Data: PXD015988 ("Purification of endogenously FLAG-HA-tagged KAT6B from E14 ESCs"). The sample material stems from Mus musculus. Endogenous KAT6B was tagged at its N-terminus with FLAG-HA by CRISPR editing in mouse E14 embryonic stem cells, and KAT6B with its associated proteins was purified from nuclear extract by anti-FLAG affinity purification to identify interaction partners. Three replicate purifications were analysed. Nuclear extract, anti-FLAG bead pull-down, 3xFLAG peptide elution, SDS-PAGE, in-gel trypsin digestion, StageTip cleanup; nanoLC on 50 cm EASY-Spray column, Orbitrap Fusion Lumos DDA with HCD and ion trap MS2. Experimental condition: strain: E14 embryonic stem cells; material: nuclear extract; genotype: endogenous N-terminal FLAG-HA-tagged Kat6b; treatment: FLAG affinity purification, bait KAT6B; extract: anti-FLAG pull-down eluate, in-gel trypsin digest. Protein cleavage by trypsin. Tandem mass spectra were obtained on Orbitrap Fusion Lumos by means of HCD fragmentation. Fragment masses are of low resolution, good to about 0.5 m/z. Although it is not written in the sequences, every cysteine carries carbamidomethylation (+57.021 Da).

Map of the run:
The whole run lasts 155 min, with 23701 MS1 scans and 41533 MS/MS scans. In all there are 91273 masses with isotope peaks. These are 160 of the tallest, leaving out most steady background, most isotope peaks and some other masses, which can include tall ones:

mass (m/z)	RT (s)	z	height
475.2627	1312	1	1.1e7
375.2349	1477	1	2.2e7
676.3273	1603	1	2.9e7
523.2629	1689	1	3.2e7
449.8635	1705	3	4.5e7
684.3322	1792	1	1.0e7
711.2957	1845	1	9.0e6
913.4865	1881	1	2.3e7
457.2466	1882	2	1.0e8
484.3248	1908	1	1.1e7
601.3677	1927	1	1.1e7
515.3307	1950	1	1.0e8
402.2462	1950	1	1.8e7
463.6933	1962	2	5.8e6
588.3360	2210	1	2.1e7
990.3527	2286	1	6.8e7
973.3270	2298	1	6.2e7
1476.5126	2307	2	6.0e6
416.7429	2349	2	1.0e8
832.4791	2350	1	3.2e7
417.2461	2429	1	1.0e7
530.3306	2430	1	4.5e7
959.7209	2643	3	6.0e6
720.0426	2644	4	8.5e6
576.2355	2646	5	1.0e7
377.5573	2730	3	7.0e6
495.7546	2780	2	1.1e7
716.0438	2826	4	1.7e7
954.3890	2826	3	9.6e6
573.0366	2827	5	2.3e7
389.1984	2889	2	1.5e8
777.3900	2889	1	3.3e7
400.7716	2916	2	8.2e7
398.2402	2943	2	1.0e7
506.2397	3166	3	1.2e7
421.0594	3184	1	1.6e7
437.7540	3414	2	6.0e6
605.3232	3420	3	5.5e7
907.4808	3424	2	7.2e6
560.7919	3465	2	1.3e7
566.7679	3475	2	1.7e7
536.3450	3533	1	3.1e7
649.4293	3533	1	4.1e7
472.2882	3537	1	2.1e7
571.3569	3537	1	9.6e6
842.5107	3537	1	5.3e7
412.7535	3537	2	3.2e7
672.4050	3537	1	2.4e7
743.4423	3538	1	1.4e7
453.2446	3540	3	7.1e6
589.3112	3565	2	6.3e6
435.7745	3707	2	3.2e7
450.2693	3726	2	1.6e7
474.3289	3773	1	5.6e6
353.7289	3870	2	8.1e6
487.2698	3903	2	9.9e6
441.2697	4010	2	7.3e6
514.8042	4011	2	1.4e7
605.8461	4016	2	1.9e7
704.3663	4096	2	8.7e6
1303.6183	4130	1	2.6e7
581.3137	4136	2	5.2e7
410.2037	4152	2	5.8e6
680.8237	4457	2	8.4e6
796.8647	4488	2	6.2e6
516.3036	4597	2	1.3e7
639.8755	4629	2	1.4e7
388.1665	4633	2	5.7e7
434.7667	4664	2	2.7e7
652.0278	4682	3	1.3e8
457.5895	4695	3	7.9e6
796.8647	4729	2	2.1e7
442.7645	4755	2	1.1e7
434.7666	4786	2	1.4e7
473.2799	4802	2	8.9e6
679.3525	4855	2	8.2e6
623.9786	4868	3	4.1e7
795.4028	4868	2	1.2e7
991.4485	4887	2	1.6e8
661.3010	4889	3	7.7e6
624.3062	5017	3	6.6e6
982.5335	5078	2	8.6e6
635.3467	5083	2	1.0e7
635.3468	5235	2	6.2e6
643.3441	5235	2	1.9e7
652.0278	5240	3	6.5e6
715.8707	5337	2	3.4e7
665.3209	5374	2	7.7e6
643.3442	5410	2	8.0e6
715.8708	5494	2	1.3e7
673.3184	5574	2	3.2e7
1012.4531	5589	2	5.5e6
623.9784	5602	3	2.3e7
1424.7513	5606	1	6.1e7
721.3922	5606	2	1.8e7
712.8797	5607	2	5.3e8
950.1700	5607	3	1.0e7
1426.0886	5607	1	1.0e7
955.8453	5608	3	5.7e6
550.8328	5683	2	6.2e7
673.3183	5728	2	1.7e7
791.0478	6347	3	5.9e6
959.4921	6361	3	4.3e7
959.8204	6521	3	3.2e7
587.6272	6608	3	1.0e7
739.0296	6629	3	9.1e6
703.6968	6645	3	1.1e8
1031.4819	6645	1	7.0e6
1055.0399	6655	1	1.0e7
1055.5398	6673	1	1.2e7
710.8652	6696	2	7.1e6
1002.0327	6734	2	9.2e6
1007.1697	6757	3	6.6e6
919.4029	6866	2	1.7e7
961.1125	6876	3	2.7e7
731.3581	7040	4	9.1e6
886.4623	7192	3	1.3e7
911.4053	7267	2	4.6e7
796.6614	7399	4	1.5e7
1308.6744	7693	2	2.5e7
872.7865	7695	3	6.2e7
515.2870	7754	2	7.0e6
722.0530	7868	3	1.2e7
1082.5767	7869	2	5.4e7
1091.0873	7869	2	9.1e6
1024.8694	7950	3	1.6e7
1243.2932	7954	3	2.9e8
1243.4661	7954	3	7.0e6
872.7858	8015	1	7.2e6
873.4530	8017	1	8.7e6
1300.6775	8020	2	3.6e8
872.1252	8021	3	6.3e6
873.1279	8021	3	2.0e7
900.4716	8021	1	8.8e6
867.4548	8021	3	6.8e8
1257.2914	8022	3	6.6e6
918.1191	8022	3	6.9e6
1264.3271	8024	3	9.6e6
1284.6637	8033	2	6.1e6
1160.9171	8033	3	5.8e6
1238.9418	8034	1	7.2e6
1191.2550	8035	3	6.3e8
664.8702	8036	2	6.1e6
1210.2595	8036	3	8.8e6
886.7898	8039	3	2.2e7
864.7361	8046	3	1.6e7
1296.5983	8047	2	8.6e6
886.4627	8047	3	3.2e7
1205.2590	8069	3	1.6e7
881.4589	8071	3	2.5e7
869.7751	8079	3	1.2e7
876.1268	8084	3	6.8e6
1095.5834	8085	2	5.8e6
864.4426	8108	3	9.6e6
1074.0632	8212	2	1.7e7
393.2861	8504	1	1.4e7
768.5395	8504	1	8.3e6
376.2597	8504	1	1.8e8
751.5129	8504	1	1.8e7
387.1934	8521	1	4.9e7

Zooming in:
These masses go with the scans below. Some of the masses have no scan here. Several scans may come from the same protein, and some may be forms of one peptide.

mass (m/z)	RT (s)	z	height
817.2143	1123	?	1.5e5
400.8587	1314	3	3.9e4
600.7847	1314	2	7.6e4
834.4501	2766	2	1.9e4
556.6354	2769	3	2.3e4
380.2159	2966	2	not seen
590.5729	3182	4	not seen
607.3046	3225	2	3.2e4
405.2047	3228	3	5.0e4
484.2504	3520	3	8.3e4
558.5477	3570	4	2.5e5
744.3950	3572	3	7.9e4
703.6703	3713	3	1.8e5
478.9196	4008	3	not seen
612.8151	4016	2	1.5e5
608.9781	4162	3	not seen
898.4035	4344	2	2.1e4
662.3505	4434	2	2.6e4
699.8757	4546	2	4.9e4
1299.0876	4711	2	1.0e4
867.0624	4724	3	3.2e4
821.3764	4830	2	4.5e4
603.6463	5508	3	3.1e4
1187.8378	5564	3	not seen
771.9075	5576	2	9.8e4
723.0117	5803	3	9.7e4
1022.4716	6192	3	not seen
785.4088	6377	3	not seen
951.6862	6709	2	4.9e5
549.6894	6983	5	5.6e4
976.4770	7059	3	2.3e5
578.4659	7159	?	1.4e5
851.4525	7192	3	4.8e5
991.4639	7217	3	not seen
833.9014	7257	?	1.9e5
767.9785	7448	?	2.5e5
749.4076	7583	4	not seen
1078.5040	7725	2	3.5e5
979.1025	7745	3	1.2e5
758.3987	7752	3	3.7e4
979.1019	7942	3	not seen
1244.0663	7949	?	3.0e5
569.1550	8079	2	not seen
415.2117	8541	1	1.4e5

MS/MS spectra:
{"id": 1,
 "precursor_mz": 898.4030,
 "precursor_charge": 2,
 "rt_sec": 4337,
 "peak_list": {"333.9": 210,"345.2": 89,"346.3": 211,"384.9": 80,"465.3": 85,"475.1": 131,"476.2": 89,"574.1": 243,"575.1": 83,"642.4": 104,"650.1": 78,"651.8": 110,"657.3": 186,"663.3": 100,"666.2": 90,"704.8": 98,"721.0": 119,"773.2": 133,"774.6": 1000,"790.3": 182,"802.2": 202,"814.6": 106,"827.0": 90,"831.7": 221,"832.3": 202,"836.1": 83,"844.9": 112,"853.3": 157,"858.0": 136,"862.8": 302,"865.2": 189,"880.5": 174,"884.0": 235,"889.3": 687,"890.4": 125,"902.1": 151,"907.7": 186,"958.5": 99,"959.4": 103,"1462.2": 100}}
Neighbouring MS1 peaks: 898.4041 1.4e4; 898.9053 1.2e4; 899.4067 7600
Peak annotations: 346.3 [y(3)+]; 475.1 [y(4)+]; 574.1 [y(5)+]; 802.2 [y(7)+]; 666.2 [y(12)++]; 333.9 [b(3)+]; 721.0 [b(6)+]; 657.3 [y(12)-H2O++]; 790.3 [b(7)-H2O+]
Candidate: M[+15.9949]GEMQQSVSEVVEGNR
P(correct): 85%
Close rivals: MGEM[+15.9949]QQSVSEVVEGNR (15%)
Localization is not certain.
Protein: Kinesin-like protein KIF20B (Kif20b, Q80WE4)

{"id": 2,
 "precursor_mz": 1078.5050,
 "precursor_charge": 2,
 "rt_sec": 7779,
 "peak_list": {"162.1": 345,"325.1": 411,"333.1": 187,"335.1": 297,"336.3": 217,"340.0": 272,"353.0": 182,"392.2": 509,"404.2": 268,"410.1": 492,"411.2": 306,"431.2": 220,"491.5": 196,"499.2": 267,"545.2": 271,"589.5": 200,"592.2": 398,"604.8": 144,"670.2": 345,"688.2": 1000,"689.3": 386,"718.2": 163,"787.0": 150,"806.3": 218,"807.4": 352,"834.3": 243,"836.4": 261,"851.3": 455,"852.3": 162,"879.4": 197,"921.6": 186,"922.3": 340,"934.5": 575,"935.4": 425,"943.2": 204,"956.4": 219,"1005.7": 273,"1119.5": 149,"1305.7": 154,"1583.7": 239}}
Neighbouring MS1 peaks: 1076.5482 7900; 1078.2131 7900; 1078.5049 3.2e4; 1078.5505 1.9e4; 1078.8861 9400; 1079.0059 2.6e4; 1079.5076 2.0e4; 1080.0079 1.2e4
Peak annotations: no assignments
Candidate: not identified

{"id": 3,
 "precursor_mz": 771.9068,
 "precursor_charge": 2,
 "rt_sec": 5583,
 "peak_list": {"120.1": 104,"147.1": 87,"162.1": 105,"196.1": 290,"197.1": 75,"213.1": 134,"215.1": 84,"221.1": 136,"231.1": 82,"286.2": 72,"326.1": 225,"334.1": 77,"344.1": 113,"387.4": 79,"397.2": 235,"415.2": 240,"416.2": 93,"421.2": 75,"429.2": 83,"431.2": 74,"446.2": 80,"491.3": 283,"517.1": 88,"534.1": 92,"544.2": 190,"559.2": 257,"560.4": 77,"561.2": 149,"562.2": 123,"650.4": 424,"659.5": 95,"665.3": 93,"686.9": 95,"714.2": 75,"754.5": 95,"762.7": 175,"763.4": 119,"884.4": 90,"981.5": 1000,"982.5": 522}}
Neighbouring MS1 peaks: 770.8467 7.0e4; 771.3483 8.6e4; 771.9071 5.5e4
Peak annotations: 147.1 [y(1)+]; 559.2 [y(5)+]; 884.4 [y(8)+]; 981.5 [y(9)+]; 491.3 [y(9)++]; 231.1 [b(2)+]; 344.1 [b(3)+]; 415.2 [b(4)+]; 562.2 [b(5)+]; 213.1 [b(2)-H2O+]; 326.1 [b(3)-H2O+]; 397.2 [b(4)-H2O+]; 544.2 [b(5)-H2O+]; 387.4 [a(4)+]; 534.1 [a(5)+]; 762.7 [prec-H2O++]; 120.1 [imm F]; 416.2 [b(4)+ isotope]; 560.4 [y(5)+ isotope]; 982.5 [y(9)+ isotope]
Candidate: ETLAFPPEVPVSEK
P(correct): 99%
Close rivals: none close
Protein: Serine/threonine-protein kinase 38-like (Stk38l, Q7TSE6)

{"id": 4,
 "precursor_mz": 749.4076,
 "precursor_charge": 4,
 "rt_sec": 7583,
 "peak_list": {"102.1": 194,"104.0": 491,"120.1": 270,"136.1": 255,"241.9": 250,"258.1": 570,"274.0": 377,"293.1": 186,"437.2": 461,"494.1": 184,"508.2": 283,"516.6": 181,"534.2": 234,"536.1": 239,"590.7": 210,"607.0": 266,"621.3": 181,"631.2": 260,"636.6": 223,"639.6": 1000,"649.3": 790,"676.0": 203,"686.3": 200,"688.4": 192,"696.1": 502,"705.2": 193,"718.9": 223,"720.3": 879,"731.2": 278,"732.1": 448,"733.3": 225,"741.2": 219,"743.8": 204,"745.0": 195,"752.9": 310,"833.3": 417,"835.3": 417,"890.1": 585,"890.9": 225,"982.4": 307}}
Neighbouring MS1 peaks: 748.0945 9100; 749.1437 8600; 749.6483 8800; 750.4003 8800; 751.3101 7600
Peak annotations: no assignments
Candidate: none found

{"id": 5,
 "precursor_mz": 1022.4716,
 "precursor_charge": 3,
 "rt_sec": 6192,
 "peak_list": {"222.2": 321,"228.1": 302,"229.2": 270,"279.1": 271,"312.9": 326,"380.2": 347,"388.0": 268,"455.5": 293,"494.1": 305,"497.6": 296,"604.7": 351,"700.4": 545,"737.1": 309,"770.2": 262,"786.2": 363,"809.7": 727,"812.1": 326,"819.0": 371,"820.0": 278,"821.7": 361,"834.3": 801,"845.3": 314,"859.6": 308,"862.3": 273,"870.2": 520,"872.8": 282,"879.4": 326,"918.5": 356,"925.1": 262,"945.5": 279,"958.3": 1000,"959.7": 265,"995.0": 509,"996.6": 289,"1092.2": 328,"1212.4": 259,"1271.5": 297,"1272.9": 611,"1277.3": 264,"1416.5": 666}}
Peak annotations: no assignments
Candidate: no confident match

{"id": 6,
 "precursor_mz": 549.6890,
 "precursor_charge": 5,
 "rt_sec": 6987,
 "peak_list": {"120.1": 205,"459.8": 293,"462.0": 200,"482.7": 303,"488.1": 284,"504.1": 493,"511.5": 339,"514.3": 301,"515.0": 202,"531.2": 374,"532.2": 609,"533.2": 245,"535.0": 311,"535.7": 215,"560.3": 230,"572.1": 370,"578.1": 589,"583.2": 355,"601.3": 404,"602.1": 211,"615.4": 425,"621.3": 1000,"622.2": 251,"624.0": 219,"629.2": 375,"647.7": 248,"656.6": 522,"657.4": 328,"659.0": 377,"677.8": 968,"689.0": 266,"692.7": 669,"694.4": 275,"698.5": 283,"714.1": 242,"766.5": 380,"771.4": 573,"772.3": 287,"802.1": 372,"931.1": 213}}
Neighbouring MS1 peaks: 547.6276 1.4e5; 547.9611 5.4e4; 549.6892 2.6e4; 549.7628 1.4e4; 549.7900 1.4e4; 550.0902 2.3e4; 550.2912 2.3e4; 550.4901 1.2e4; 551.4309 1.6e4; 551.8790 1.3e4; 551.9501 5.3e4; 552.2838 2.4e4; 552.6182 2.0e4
Peak annotations: 504.1 [y(9)++]; 560.3 [y(10)++]; 694.4 [y(12)++]; 766.5 [y(14)++]; 511.5 [y(14)+++]; 802.1 [y(15)++]; 535.0 [y(15)+++]; 578.1 [y(16)+++]; 931.1 [y(17)++]; 621.3 [y(17)+++]; 659.0 [y(18)+++]; 677.8 [y(19)+++]; 514.3 [b(4)+]; 601.3 [b(5)+]; 771.4 [b(7)+]; 714.1 [y(13)-H2O++ or b(6)+]; 602.1 [b(5)+ isotope]; 772.3 [b(7)+ isotope]
Candidate: REVESIGLEEASGMHLPERPIAAPR
P(correct): 99%
Close rivals: none close
Protein: Bromodomain-containing protein 1 (Brd1, G5E8P1)

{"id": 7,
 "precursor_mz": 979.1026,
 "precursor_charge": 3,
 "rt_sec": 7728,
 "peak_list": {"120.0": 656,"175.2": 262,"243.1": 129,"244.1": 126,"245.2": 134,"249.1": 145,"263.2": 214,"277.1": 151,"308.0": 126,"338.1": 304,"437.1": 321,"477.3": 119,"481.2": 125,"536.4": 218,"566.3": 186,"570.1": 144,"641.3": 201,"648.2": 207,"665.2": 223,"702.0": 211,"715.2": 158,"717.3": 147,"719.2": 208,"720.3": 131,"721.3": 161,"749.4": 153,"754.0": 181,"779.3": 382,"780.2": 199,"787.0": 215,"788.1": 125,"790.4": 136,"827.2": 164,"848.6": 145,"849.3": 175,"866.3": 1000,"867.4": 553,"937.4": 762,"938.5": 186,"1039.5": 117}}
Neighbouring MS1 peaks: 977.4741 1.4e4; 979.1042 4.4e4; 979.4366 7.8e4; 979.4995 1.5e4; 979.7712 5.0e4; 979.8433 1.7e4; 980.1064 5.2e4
Peak annotations: 175.2 [y(1)+]; 338.1 [y(2)+]; 437.1 [y(3)+]; 536.4 [y(4)+]; 665.2 [y(5)+]; 779.3 [y(6)+]; 937.4 [y(8)+]; 715.2 [y(12)++]; 277.1 [b(2)+]; 648.2 [b(5)+]; 719.2 [b(6)+]; 754.0 [b(12)++]; 827.2 [b(13)++]; 249.1 [a(2)+]; 849.3 [b(7)-NH3+ or y(7)-NH3+]; 866.3 [y(7)+ or b(7)+]; 120.0 [imm F]; 780.2 [y(6)+ isotope]; 938.5 [y(8)+ isotope]
Candidate: YLENQAFCFDFAFDETASNEVVYR
P(correct): 99%
Close rivals: none close
Protein: Kinesin-like protein KIF2C (Kif2c, Q922S8)

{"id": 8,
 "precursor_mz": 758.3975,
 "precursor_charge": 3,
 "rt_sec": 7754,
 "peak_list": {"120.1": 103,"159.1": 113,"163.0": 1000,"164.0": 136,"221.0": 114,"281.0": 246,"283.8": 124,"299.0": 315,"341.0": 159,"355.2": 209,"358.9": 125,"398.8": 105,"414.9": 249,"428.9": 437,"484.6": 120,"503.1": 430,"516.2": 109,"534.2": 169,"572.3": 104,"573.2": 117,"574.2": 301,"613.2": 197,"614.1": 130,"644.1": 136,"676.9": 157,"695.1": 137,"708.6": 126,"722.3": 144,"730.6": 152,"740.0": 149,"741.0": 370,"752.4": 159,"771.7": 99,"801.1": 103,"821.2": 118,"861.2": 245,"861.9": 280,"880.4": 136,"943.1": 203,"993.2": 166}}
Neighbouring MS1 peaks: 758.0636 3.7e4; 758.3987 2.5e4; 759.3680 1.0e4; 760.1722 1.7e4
Peak annotations: no assignments
Candidate: unidentified

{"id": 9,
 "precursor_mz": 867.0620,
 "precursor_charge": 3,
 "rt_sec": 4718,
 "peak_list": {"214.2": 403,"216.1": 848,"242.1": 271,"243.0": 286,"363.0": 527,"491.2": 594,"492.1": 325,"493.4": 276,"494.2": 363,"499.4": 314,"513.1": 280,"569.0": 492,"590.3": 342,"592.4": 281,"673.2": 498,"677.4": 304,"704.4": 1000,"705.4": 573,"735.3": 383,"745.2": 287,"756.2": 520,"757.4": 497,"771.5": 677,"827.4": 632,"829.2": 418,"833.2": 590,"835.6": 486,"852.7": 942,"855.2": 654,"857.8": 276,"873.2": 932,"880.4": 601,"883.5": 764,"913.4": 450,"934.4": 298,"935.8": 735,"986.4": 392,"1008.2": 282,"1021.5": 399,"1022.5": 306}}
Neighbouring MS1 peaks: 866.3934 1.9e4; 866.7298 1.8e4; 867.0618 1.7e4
Peak annotations: 363.0 [y(3)+]; 491.2 [y(4)+]; 590.3 [y(5)+]; 704.4 [y(6)+]; 833.2 [y(7)+]; 934.4 [y(8)+]; 1021.5 [y(9)+]; 216.1 [b(2)+]; 873.2 [b(9)+]; 986.4 [b(10)+]; 513.1 [b(5)-H2O+]; 1022.5 [y(9)+ isotope]
Candidate: NTAEDGSVVLDSCEVSTENVQSTR isolated at M+2
P(correct): 90%
Close rivals: none close
Protein: Kinesin-like protein KIF20B (Kif20b, Q80WE4)

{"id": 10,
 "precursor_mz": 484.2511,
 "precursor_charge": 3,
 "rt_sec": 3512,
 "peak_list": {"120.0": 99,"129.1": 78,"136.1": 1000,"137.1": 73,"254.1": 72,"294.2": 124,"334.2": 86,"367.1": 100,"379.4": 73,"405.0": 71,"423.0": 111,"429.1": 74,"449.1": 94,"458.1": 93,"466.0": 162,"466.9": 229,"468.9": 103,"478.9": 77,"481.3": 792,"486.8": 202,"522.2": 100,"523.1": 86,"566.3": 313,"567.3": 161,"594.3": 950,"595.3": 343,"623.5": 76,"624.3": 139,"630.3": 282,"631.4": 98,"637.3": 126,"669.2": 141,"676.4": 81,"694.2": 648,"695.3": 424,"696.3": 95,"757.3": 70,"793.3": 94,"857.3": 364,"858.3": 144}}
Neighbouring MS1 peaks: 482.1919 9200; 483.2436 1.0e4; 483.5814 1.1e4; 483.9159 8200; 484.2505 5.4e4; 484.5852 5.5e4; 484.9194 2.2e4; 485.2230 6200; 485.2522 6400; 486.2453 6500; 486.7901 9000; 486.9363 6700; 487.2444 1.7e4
Peak annotations: 294.2 [y(2)+]; 423.0 [y(3)+]; 522.2 [y(4)+]; 637.3 [y(5)+]; 694.2 [y(6)+]; 857.3 [y(7)+]; 429.1 [y(7)++]; 254.1 [b(2)+]; 367.1 [b(3)+]; 481.3 [b(4)+]; 594.3 [b(5)+]; 757.3 [b(6)+]; 379.4 [b(6)++]; 405.0 [y(3)-H2O+]; 566.3 [a(5)+]; 136.1 [imm Y]; 595.3 [b(5)+ isotope]; 858.3 [y(7)+ isotope]
Candidate: RPLNIYGDVEM[+15.9949]K
P(correct): 99%
Close rivals: none close
Protein: Bromodomain-containing protein 1 (Brd1, G5E8P1)

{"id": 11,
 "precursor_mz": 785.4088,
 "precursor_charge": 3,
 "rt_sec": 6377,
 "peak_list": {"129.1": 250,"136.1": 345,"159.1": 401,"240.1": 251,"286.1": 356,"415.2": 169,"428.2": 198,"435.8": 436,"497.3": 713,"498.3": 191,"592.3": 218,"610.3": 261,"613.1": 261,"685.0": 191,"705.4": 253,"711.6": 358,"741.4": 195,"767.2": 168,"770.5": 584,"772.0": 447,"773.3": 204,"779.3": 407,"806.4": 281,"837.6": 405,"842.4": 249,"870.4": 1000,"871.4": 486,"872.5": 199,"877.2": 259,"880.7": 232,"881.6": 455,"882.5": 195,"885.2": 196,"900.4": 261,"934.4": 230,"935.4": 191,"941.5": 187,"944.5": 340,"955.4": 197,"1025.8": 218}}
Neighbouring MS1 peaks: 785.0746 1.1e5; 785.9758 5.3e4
Peak annotations: 497.3 [y(4)+]; 610.3 [y(5)+]; 773.3 [y(6)+]; 870.4 [y(7)+]; 435.8 [y(7)++]; 941.5 [y(8)+]; 806.4 [y(14)++]; 286.1 [b(3)+]; 415.2 [b(4)+]; 842.4 [b(8)+]; 955.4 [b(9)+]; 592.3 [y(5)-H2O+]; 779.3 [prec-H2O+++]; 136.1 [imm Y]; 498.3 [y(4)+ isotope]; 871.4 [y(7)+ isotope]
Candidate: TLAEPCAVLPTVCAPYIPPQR isolated at M+1
P(correct): 99%
Close rivals: none close
Protein: Bromodomain-containing protein 1 (Brd1, G5E8P1)

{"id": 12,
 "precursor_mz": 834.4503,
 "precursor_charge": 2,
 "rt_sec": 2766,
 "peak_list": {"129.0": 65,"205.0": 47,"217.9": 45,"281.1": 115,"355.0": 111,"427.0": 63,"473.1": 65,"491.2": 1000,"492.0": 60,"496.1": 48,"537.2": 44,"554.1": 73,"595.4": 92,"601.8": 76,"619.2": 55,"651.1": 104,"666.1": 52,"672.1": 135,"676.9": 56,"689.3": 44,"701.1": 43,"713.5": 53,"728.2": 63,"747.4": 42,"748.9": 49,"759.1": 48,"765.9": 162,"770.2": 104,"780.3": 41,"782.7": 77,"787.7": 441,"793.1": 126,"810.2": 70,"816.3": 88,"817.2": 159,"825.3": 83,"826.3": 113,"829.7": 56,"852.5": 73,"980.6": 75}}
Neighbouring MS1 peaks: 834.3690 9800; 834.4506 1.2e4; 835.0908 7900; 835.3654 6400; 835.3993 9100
Peak annotations: 595.4 [y(5)+]; 852.5 [y(7)+]; 427.0 [y(7)++]; 980.6 [y(8)+]; 491.2 [y(8)++]; 770.2 [y(13)++]; 816.3 [b(7)+]; 825.3 [prec-H2O++]; 826.3 [prec-NH3++]
Candidate: KADMLEKEQVAHIR
P(correct): 98%
Close rivals: none close
Protein: Serine/threonine-protein kinase 38-like (Stk38l, Q7TSE6)

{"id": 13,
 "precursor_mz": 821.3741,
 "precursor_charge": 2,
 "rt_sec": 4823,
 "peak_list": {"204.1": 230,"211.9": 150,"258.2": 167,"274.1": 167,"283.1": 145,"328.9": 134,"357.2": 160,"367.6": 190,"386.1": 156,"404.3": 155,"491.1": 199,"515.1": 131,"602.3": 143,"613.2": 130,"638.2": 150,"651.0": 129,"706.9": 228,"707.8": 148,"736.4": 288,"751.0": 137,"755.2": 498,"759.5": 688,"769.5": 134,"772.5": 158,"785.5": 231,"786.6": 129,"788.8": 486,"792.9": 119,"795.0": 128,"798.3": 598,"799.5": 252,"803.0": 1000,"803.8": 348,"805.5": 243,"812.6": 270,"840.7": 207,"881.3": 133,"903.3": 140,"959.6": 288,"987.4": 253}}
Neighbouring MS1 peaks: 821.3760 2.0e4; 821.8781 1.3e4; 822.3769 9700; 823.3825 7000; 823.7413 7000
Peak annotations: 204.1 [y(2)+]; 404.3 [y(4)+]; 491.1 [y(5)+]; 638.2 [y(6)+]; 798.3 [y(7)+]; 258.2 [b(3)+]; 386.1 [b(5)+]; 515.1 [b(6)+]; 602.3 [b(7)+]; 812.6 [prec-H2O++]; 799.5 [y(7)+ isotope]
Candidate: EAGAGESEICFSSLGK
P(correct): 99%
Close rivals: none close
Protein: Little elongation complex subunit 1 (Ice1, E9Q286)

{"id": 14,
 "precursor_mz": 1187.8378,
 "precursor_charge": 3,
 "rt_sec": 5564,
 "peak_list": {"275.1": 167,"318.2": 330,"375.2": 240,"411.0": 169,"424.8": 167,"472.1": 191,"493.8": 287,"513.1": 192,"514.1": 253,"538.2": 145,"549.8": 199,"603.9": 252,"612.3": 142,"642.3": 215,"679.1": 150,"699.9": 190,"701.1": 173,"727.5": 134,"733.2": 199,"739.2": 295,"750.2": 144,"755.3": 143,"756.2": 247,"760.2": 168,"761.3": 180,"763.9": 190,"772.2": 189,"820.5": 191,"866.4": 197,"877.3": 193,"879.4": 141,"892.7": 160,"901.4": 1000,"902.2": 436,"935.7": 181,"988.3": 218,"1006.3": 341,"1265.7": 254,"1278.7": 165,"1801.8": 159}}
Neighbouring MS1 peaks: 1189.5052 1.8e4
Peak annotations: 318.2 [y(3)+]; 375.2 [y(4)+]; 538.2 [y(5)+]; 1801.8 [y(17)+]; 901.4 [y(17)++]; 1278.7 [y(24)++]; 679.1 [b(7)+]; 877.3 [b(9)+]; 1006.3 [b(10)+]; 760.2 [b(8)-H2O+]; 988.3 [b(10)-H2O+]; 750.2 [a(8)+]
Candidate: CSETGGSVVELPTVSQEPSGPSDSETDCMYGNGK
P(correct): 60%
Close rivals: none close
Protein: Plasminogen (Plg, P20918), if the peptide is right

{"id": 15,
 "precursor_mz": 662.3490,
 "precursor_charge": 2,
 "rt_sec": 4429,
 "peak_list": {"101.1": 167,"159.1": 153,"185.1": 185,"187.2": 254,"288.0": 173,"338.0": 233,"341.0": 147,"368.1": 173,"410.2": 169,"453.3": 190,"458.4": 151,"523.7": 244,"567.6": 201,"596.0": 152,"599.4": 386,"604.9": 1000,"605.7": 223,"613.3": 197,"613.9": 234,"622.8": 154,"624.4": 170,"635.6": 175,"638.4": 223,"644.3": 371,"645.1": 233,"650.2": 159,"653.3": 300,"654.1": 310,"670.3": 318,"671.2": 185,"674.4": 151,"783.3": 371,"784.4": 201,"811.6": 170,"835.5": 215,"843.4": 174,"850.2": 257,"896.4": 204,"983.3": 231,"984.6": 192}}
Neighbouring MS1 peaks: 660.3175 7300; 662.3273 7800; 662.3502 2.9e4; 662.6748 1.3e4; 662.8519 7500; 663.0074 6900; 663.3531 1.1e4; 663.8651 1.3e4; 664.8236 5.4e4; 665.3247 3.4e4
Peak annotations: 613.3 [y(5)+]; 670.3 [y(6)+]; 783.3 [y(7)+]; 896.4 [y(8)+]; 983.3 [y(9)+]; 604.9 [y(11)++]; 341.0 [b(3)+]; 410.2 [b(4)-H2O+]; 185.1 [a(2)+]; 653.3 [prec-H2O++]; 784.4 [y(7)+ isotope]
Candidate: DPQSILGHLSEK
P(correct): 99%
Close rivals: none close
Protein: Kinesin-like protein KIF20B (Kif20b, Q80WE4)

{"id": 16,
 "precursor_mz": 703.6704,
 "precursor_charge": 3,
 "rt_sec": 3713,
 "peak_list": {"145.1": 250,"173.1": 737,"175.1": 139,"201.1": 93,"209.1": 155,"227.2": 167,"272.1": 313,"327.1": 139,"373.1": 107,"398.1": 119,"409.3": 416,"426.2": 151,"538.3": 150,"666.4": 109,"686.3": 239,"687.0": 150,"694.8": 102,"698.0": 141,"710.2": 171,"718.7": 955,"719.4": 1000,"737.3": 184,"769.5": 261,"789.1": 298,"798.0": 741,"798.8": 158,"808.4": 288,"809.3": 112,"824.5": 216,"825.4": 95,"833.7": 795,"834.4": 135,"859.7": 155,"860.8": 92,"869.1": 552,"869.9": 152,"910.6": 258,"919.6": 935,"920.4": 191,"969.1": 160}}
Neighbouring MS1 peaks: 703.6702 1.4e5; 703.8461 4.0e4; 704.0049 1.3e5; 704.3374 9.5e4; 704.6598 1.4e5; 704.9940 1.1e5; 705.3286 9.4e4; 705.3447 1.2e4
Peak annotations: 175.1 [y(1)+]; 409.3 [y(3)+]; 538.3 [y(4)+]; 666.4 [y(5)+]; 737.3 [y(6)+]; 808.4 [y(7)+]; 718.7 [y(12)++]; 769.5 [y(13)++]; 798.0 [y(14)++]; 833.7 [y(15)++]; 869.1 [y(16)++]; 919.6 [y(17)++]; 969.1 [y(18)++]; 173.1 [b(2)+]; 272.1 [b(3)+]; 373.1 [b(4)+]; 824.5 [y(15)-H2O++]; 426.2 [b(5)-H2O+]; 145.1 [a(2)+]; 698.0 [prec-H2O+++]; 809.3 [y(7)+ isotope]
Candidate: TAVTAAGTPCQGWAAQEPHR
P(correct): 99%
Close rivals: none close
Protein: Plasminogen (Plg, P20918)

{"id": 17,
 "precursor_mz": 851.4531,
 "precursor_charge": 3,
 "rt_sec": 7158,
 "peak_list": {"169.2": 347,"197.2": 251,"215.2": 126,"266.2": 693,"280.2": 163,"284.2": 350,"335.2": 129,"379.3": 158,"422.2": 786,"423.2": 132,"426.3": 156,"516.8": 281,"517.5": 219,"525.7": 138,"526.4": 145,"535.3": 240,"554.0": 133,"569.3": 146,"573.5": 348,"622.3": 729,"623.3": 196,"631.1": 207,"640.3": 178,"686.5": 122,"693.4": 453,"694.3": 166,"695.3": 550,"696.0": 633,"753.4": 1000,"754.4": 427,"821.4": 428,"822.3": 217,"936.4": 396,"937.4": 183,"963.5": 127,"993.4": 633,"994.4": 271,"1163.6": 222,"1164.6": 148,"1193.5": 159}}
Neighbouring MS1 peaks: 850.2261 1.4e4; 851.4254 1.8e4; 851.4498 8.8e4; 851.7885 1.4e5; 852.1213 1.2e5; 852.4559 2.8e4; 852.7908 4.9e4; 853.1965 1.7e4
Peak annotations: 695.3 [y(13)++]; 525.7 [b(10)++]; 1163.6 [b(11)+]; 686.5 [y(13)-H2O++]; 516.8 [y(10)++ or b(10)-H2O++]; 1164.6 [b(11)+ isotope]
Candidate: KM[+15.9949]FAGVSSIILNEDNSVVLGISSR
P(correct): 90%
Close rivals: none close
Protein: Cytoplasmic dynein 1 heavy chain 1 (Dync1h1, Q9JHU4)

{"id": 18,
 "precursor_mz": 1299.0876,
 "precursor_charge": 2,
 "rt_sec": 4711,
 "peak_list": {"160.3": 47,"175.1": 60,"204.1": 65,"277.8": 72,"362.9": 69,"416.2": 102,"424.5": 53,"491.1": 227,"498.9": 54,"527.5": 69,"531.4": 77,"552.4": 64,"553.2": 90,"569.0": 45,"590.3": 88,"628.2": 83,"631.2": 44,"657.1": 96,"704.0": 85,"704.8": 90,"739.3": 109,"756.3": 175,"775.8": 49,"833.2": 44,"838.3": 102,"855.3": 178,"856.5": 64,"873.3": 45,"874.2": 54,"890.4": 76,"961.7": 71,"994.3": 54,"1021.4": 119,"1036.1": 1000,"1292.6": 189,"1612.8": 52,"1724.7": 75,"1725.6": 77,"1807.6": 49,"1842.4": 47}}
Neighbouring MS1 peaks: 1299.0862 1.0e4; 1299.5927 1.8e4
Peak annotations: 175.1 [y(1)+]; 362.9 [y(3)+]; 491.1 [y(4)+]; 590.3 [y(5)+]; 704.0 [y(6)+]; 833.2 [y(7)+]; 1021.4 [y(9)+]; 1724.7 [y(15)+]; 416.2 [b(4)+]; 873.3 [b(9)+]; 657.1 [b(7)-H2O+]; 756.3 [b(8)-H2O+]; 855.3 [b(9)-H2O+]; 1725.6 [y(15)+ isotope]
Candidate: NTAEDGSVVLDSCEVSTENVQSTR
P(correct): 90%
Close rivals: none close
Protein: Kinesin-like protein KIF20B (Kif20b, Q80WE4)

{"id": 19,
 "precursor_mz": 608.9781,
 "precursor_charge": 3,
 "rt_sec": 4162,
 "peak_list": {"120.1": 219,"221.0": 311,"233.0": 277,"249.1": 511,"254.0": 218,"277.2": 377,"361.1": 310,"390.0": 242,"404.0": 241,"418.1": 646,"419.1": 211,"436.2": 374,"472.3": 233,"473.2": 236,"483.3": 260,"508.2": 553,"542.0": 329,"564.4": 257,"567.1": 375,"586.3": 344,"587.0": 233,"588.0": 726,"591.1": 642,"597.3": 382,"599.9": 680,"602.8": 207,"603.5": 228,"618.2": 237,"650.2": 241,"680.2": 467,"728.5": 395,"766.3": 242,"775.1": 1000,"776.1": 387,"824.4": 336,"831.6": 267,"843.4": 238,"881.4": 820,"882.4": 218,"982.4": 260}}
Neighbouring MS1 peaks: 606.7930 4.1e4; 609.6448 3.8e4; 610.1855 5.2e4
Peak annotations: 361.1 [y(3)+]; 508.2 [y(4)+]; 680.2 [y(6)+]; 824.4 [y(8)+]; 881.4 [y(9)+]; 982.4 [y(10)+]; 775.1 [y(15)++]; 277.2 [b(2)+]; 473.2 [b(4)+]; 843.4 [b(7)+]; 564.4 [b(11)-H2O++]; 599.9 [b(12)-H2O++]; 650.2 [b(13)-H2O++]; 249.1 [a(2)+]; 766.3 [y(15)-NH3++ or y(15)-H2O++]; 120.1 [imm F]; 882.4 [y(9)+ isotope]
Candidate: M[+15.9949]EPVKELTGGSATFSVR
P(correct): 99%
Close rivals: none close
Protein: Bromodomain-containing protein 1 (Brd1, G5E8P1)

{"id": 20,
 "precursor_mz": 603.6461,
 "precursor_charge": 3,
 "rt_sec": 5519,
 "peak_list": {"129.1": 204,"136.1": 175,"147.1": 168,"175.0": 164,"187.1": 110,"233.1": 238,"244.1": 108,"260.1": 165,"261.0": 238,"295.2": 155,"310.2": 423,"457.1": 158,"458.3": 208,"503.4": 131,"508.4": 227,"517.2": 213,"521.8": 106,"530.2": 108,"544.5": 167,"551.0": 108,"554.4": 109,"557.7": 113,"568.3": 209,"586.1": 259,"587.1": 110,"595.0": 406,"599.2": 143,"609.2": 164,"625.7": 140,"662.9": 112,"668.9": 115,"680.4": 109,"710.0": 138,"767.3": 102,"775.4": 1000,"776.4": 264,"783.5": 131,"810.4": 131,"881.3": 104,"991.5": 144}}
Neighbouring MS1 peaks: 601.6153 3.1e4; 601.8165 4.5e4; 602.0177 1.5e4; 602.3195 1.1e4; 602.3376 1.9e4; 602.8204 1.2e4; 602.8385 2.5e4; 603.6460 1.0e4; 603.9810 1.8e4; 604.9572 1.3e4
Relative to scan 19, the neutral mass is about 16.00 Da lighter. Shared peaks include scan 19's y(6)+, y(9)+ and y(15)++. Shifted by that mass: scan 19's b(2)+ to 261.0, b(4)+ to 457.1.
Peak annotations: 175.0 [y(1)+]; 609.2 [y(5)+]; 680.4 [y(6)+]; 767.3 [y(7)+]; 881.3 [y(9)+]; 775.4 [y(15)++]; 517.2 [y(15)+++]; 261.0 [b(2)+]; 457.1 [b(4)+]; 521.8 [b(10)++]; 810.4 [b(7)-NH3+]; 233.1 [a(2)+]
Candidate: MEPVKELTGGSATFSVR
P(correct): 99%
Close rivals: none close
Protein: Bromodomain-containing protein 1 (Brd1, G5E8P1)

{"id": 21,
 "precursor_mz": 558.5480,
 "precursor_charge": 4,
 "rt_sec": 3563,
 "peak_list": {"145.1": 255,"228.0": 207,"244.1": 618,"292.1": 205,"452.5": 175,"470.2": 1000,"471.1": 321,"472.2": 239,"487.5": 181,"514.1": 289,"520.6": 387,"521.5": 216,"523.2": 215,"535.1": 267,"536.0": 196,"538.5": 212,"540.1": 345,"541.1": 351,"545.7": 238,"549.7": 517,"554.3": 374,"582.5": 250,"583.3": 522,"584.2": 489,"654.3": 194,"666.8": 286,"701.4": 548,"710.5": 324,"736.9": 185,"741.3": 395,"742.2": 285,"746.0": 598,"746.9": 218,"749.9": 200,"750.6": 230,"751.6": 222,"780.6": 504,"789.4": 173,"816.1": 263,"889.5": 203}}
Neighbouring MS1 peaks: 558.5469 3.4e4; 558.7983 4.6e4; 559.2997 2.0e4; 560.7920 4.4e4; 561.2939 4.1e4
Peak annotations: 244.1 [y(2)+]; 470.2 [y(4)+]; 583.3 [y(5)+]; 292.1 [y(5)++]; 654.3 [y(6)+]; 741.3 [y(7)+]; 666.8 [b(13)++]; 710.5 [b(14)++]; 746.0 [b(15)++]; 789.4 [b(16)++]; 701.4 [b(14)-H2O++]; 736.9 [b(15)-H2O++]; 554.3 [prec-H2O++++]
Candidate: KNEVLPSTHGTPASASALPEPK
P(correct): 99%
Close rivals: none close
Protein: Bromodomain-containing protein 1 (Brd1, G5E8P1)

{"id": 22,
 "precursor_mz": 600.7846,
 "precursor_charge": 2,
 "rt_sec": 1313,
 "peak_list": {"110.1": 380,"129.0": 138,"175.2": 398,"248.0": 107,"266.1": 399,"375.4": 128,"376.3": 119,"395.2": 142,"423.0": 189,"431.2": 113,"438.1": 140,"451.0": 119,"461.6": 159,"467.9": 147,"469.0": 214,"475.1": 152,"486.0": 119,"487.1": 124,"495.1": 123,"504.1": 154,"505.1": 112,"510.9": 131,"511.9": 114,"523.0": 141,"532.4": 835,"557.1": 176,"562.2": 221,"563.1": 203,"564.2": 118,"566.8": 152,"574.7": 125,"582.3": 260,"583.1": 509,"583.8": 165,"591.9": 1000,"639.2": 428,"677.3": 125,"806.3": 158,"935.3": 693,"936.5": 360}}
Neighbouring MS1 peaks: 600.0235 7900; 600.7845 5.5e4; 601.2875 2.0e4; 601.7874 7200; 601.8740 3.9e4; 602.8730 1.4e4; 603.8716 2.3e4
Peak annotations: 175.2 [y(1)+]; 562.2 [y(5)+]; 677.3 [y(6)+]; 806.3 [y(7)+]; 935.3 [y(8)+]; 532.4 [y(9)++]; 266.1 [b(2)+]; 395.2 [b(3)+]; 639.2 [b(5)+]; 248.0 [b(2)-H2O+]; 591.9 [prec-H2O++]; 936.5 [y(8)+ isotope]
Candidate: HKEEDKGSDR
P(correct): 99%
Close rivals: none close
Protein: Bcl-2-associated transcription factor 1 (Bclaf1, Q8K019)

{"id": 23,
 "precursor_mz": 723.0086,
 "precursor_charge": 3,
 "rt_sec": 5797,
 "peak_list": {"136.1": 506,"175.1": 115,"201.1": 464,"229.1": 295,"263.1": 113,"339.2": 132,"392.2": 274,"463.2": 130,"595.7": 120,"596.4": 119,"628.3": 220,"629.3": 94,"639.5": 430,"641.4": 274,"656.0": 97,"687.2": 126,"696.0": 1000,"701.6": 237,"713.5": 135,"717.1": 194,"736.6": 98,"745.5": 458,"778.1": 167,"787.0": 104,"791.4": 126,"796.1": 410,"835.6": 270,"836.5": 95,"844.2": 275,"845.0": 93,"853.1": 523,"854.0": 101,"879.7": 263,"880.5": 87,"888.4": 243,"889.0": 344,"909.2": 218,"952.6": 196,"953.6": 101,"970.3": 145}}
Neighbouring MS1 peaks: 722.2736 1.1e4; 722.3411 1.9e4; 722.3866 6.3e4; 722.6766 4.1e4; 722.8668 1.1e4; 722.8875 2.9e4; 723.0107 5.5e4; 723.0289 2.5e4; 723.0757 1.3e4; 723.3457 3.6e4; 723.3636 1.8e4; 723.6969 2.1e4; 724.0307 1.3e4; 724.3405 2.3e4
Peak annotations: no assignments
Candidate: no confident match

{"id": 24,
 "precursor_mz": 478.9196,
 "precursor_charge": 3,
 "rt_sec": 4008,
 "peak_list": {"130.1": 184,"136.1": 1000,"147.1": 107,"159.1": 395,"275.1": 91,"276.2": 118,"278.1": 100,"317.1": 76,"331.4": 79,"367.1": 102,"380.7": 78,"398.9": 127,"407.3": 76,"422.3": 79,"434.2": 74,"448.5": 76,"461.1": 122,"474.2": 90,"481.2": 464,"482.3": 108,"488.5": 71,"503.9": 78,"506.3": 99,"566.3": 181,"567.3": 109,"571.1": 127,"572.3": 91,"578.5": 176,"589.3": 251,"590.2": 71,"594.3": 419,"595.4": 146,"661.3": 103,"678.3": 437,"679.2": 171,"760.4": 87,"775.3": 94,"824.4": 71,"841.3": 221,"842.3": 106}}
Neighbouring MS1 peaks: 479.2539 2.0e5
Against scan 10, the neutral mass is about 15.99 Da lighter. Recurring here: scan 10's b(3)+, b(4)+ and b(5)+. Moved by the same mass: scan 10's y(2)+ to 278.1, y(3)+ to 407.3, y(4)+ to 506.3, y(6)+ to 678.3, y(7)+ to 841.3.
Peak annotations: 147.1 [y(1)+]; 278.1 [y(2)+]; 407.3 [y(3)+]; 506.3 [y(4)+]; 678.3 [y(6)+]; 841.3 [y(7)+]; 367.1 [b(3)+]; 481.2 [b(4)+]; 594.3 [b(5)+]; 130.1 [y(1)-NH3+]; 398.9 [b(7)-H2O++]; 566.3 [a(5)+]; 136.1 [imm Y]; 482.3 [b(4)+ isotope]; 595.4 [b(5)+ isotope]; 679.2 [y(6)+ isotope]; 842.3 [y(7)+ isotope]
Candidate: RPLNIYGDVEMK
P(correct): 99%
Close rivals: none close
Protein: Bromodomain-containing protein 1 (Brd1, G5E8P1)

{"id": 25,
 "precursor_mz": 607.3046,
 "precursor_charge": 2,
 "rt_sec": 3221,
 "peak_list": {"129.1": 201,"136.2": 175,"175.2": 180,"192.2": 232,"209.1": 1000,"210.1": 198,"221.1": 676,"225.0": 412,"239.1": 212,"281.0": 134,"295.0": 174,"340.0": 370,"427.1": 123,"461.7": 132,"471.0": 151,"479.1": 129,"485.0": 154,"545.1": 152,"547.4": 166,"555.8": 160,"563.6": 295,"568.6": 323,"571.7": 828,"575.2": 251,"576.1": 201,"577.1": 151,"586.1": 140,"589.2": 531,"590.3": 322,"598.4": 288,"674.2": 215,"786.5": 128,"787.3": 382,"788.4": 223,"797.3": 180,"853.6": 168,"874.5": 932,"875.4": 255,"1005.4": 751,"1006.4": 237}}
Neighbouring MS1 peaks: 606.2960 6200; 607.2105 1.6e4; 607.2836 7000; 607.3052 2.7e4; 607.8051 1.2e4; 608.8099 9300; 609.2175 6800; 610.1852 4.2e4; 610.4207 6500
Peak annotations: 175.2 [y(1)+]; 545.1 [y(4)+]; 674.2 [y(5)+]; 787.3 [y(6)+]; 874.5 [y(7)+]; 1005.4 [y(8)+]; 571.7 [y(9)++]; 209.1 [b(2)+]; 340.0 [b(3)+]; 427.1 [b(4)+]; 598.4 [prec-H2O++]; 788.4 [y(6)+ isotope]; 875.4 [y(7)+ isotope]; 1006.4 [y(8)+ isotope]
Candidate: AHMSLEEQLR
P(correct): 99%
Close rivals: none close
Protein: Bromodomain-containing protein 1 (Brd1, G5E8P1)

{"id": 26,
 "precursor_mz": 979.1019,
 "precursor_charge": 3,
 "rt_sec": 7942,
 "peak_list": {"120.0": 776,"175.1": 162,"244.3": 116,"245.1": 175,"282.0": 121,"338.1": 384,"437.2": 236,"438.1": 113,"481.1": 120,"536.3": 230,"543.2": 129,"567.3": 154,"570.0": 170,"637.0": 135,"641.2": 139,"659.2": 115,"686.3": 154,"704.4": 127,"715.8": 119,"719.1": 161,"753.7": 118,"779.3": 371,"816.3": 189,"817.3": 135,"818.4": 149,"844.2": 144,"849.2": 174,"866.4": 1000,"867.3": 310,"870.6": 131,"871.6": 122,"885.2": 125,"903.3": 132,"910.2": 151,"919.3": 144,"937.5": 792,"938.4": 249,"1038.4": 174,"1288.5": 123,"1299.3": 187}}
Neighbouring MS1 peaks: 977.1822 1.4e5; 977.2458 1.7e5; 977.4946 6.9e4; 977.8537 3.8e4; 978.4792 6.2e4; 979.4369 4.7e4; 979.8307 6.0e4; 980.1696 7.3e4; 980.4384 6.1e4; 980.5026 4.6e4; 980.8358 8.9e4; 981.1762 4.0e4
The same precursor as scan 7, but 4 min later. Shared peaks include that scan's b(12)++, y(1)+, y(2)+, y(3)+, y(4)+, y(6)+ and y(8)+.
Peak annotations: 175.1 [y(1)+]; 338.1 [y(2)+]; 437.2 [y(3)+]; 536.3 [y(4)+]; 779.3 [y(6)+]; 937.5 [y(8)+]; 1038.4 [y(9)+]; 715.8 [y(12)++]; 1288.5 [b(10)+]; 753.7 [b(12)++]; 885.2 [b(14)++]; 818.4 [b(13)-H2O++]; 866.4 [y(7)+ or b(7)+]; 120.0 [imm F]; 938.4 [y(8)+ isotope]
Candidate: YLENQAFCFDFAFDETASNEVVYR
P(correct): 90%
Close rivals: none close
Protein: Kinesin-like protein KIF2C (Kif2c, Q922S8)

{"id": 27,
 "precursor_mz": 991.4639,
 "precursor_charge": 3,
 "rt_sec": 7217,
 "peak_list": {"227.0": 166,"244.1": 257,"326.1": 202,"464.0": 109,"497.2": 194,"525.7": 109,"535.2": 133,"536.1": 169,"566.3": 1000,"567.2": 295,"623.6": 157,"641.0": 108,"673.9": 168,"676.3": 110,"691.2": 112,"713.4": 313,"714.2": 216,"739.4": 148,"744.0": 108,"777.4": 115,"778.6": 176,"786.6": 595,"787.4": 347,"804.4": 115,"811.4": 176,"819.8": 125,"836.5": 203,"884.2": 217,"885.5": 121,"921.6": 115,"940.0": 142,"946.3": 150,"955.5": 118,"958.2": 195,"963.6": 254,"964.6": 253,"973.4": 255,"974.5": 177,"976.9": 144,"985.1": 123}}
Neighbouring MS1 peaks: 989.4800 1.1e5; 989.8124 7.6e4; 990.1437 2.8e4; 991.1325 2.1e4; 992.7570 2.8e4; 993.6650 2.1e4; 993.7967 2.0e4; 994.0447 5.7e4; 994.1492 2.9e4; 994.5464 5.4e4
Peak annotations: no assignments
Candidate: no confident match

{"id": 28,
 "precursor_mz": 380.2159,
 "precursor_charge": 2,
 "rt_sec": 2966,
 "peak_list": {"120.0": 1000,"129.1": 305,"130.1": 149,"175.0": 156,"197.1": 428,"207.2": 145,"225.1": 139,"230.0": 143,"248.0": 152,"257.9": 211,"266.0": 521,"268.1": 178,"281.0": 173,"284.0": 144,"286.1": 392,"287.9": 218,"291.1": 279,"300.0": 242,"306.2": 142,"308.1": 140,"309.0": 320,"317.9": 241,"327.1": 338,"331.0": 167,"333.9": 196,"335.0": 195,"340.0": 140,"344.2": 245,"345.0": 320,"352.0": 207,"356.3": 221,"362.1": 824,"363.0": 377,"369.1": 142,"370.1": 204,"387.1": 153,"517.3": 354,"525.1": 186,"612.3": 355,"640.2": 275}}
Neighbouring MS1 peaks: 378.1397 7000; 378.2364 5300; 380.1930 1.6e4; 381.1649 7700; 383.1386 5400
Peak annotations: no assignments
Candidate: unidentified

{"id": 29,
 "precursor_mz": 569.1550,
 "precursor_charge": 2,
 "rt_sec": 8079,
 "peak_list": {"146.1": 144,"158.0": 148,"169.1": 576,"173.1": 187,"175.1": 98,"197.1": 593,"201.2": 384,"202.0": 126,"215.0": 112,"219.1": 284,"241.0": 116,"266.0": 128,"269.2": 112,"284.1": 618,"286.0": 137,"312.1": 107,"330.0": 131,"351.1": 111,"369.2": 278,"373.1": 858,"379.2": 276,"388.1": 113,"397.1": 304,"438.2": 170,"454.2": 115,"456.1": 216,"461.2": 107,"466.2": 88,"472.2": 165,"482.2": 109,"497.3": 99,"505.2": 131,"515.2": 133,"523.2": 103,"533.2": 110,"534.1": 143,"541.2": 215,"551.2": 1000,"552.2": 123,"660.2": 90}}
Peak annotations: no assignments
Candidate: none found

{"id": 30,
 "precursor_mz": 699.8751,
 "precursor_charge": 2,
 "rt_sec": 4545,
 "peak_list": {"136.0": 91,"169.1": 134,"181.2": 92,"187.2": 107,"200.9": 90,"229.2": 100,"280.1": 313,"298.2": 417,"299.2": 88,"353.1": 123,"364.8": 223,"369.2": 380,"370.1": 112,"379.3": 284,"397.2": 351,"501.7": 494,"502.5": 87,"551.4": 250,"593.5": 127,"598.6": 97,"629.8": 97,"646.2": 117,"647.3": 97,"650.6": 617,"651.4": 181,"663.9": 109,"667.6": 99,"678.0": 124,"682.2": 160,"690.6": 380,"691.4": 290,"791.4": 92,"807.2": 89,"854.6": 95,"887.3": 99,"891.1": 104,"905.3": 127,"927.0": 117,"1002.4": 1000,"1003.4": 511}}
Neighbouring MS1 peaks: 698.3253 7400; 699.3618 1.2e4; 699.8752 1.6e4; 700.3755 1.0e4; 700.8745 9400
Peak annotations: 646.2 [y(6)+]; 905.3 [y(8)+]; 1002.4 [y(9)+]; 501.7 [y(9)++]; 551.4 [y(10)++]; 650.6 [y(12)++]; 298.2 [b(3)+]; 397.2 [b(4)+]; 887.3 [y(8)-H2O+]; 280.1 [b(3)-H2O+]; 379.3 [b(4)-H2O+]; 169.1 [a(2)+]; 369.2 [a(4)+]; 690.6 [prec-H2O++]; 1003.4 [y(9)+ isotope]
Candidate: VPTVPVCPSSLSR
P(correct): 99%
Close rivals: none close
Protein: Little elongation complex subunit 1 (Ice1, E9Q286)

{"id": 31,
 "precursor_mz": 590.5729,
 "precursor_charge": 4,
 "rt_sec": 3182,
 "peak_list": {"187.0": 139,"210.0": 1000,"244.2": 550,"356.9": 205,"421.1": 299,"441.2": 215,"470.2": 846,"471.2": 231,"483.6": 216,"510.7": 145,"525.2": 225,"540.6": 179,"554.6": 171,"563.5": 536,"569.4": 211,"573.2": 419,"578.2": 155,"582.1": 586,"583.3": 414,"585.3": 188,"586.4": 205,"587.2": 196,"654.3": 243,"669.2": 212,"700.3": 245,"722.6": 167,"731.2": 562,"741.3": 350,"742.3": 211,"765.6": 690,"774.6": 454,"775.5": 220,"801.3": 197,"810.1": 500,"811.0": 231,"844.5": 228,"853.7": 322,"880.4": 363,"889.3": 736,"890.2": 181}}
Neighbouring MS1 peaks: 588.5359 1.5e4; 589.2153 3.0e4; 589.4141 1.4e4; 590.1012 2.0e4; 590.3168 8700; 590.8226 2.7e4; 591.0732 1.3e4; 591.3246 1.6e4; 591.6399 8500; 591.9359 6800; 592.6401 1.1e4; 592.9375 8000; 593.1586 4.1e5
Against scan 21, the neutral mass is about 128.10 Da heavier. Recurring here: that scan's y(2)+, y(4)+, y(5)+, y(6)+ and y(7)+. Moved by the same mass, divided by the ion's charge: that scan's b(13)++ to 731.2 (b(14)++ here), b(14)++ to 774.6 (b(15)++ here), b(15)++ to 810.1 (b(16)++ here), b(16)++ to 853.7 (b(17)++ here).
Peak annotations: 244.2 [y(2)+]; 187.0 [y(3)++]; 470.2 [y(4)+]; 583.3 [y(5)+]; 654.3 [y(6)+]; 741.3 [y(7)+]; 356.9 [b(6)++]; 731.2 [b(14)++]; 774.6 [b(15)++]; 810.1 [b(16)++]; 540.6 [b(16)+++]; 853.7 [b(17)++]; 569.4 [b(17)+++]; 889.3 [b(18)++]; 765.6 [b(15)-H2O++]; 844.5 [b(17)-H2O++]; 586.4 [prec-H2O++++]; 471.2 [y(4)+ isotope]; 742.3 [y(7)+ isotope]
Candidate: KKNEVLPSTHGTPASASALPEPK
P(correct): 99%
Close rivals: none close
Protein: Bromodomain-containing protein 1 (Brd1, G5E8P1)

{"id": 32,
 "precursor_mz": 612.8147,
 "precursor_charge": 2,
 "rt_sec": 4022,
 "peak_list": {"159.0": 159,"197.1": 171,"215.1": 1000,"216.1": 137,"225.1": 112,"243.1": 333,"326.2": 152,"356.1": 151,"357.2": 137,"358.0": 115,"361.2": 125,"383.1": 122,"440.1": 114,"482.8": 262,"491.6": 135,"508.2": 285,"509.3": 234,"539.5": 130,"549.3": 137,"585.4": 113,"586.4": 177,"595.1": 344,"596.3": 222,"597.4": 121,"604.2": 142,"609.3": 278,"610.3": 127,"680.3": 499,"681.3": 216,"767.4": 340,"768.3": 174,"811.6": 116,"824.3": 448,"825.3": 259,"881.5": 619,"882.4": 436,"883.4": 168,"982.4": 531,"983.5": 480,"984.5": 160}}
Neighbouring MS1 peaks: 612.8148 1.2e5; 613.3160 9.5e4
Relative to scan 20, the neutral mass is about 584.30 Da lighter. Shared peaks include scan 20's y(5)+, y(6)+, y(7)+ and y(9)+.
Peak annotations: 361.2 [y(3)+]; 508.2 [y(4)+]; 609.3 [y(5)+]; 680.3 [y(6)+]; 767.4 [y(7)+]; 824.3 [y(8)+]; 881.5 [y(9)+]; 982.4 [y(10)+]; 243.1 [b(2)+]; 482.8 [y(10)-H2O++]; 225.1 [b(2)-H2O+]; 326.2 [b(3)-H2O+]; 383.1 [b(4)-H2O+]; 440.1 [b(5)-H2O+]; 215.1 [a(2)+]; 610.3 [y(5)+ isotope]; 681.3 [y(6)+ isotope]; 768.3 [y(7)+ isotope]; 825.3 [y(8)+ isotope]; 882.4 [y(9)+ isotope]
Candidate: ELTGGSATFSVR
P(correct): 99%
Close rivals: none close
Protein: Bromodomain-containing protein 1 (Brd1, G5E8P1)

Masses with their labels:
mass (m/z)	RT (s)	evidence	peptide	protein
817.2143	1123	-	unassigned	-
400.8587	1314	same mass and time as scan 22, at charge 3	HKEEDKGSDR	Bclaf1
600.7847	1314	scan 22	HKEEDKGSDR	Bclaf1
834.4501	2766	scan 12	KADMLEKEQVAHIR	Stk38l
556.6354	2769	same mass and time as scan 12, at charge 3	KADMLEKEQVAHIR	Stk38l
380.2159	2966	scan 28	unassigned	-
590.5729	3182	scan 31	KKNEVLPSTHGTPASASALPEPK	Brd1
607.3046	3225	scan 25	AHMSLEEQLR	Brd1
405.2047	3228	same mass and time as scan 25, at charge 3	AHMSLEEQLR	Brd1
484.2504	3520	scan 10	RPLNIYGDVEM[+15.9949]K	Brd1
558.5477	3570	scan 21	KNEVLPSTHGTPASASALPEPK	Brd1
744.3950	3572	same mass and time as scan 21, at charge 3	KNEVLPSTHGTPASASALPEPK	Brd1
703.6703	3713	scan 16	TAVTAAGTPCQGWAAQEPHR	Plg
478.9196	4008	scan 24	RPLNIYGDVEMK	Brd1
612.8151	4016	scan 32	ELTGGSATFSVR	Brd1
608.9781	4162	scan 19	M[+15.9949]EPVKELTGGSATFSVR	Brd1
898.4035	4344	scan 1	M[+15.9949]GEMQQSVSEVVEGNR (site uncertain)	Kif20b
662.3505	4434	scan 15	DPQSILGHLSEK	Kif20b
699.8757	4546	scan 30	VPTVPVCPSSLSR	Ice1
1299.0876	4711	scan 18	NTAEDGSVVLDSCEVSTENVQSTR	Kif20b
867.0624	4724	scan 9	NTAEDGSVVLDSCEVSTENVQSTR isolated at M+2	Kif20b
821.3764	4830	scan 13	EAGAGESEICFSSLGK	Ice1
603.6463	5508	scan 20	MEPVKELTGGSATFSVR	Brd1
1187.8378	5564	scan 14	CSETGGSVVELPTVSQEPSGPSDSETDCMYGNGK (uncertain)	Plg, if the peptide is right
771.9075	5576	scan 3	ETLAFPPEVPVSEK	Stk38l
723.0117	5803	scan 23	unassigned	-
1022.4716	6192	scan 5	unassigned	-
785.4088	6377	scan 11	TLAEPCAVLPTVCAPYIPPQR isolated at M+1	Brd1
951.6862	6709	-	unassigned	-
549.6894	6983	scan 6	REVESIGLEEASGMHLPERPIAAPR	Brd1
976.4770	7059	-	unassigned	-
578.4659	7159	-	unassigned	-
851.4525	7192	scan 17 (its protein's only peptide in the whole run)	KM[+15.9949]FAGVSSIILNEDNSVVLGISSR	Dync1h1 (rests on one peptide)
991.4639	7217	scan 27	unassigned	-
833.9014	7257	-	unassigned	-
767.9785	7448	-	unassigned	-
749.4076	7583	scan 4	unassigned	-
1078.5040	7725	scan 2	unassigned	-
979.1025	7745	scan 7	YLENQAFCFDFAFDETASNEVVYR	Kif2c
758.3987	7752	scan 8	unassigned	-
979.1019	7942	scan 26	YLENQAFCFDFAFDETASNEVVYR	Kif2c
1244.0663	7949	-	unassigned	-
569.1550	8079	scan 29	unassigned	-
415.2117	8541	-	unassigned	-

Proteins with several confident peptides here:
- Scans 1, 9, 15 and 18: 3 peptides of Kinesin-like protein KIF20B (Kif20b, Q80WE4). These scans cover residues 93-104, 816-831 and 1548-1571 of its 1774 residues.
- Scans 3 and 12: 2 peptides of Serine/threonine-protein kinase 38-like (Stk38l, Q7TSE6). These scans cover residues 123-136 and 340-353 of its 464 residues.
- Scans 6, 10, 11, 19, 20, 21, 24, 25, 31 and 32: 8 peptides of Bromodomain-containing protein 1 (Brd1, G5E8P1). These scans cover residues 99-121, 364-380, 396-407, 436-456, 668-692 and 710-719 of its 1058 residues.
- Scans 13 and 30: 2 peptides of Little elongation complex subunit 1 (Ice1, E9Q286). These scans cover residues 512-527 and 1025-1037 of its 2241 residues.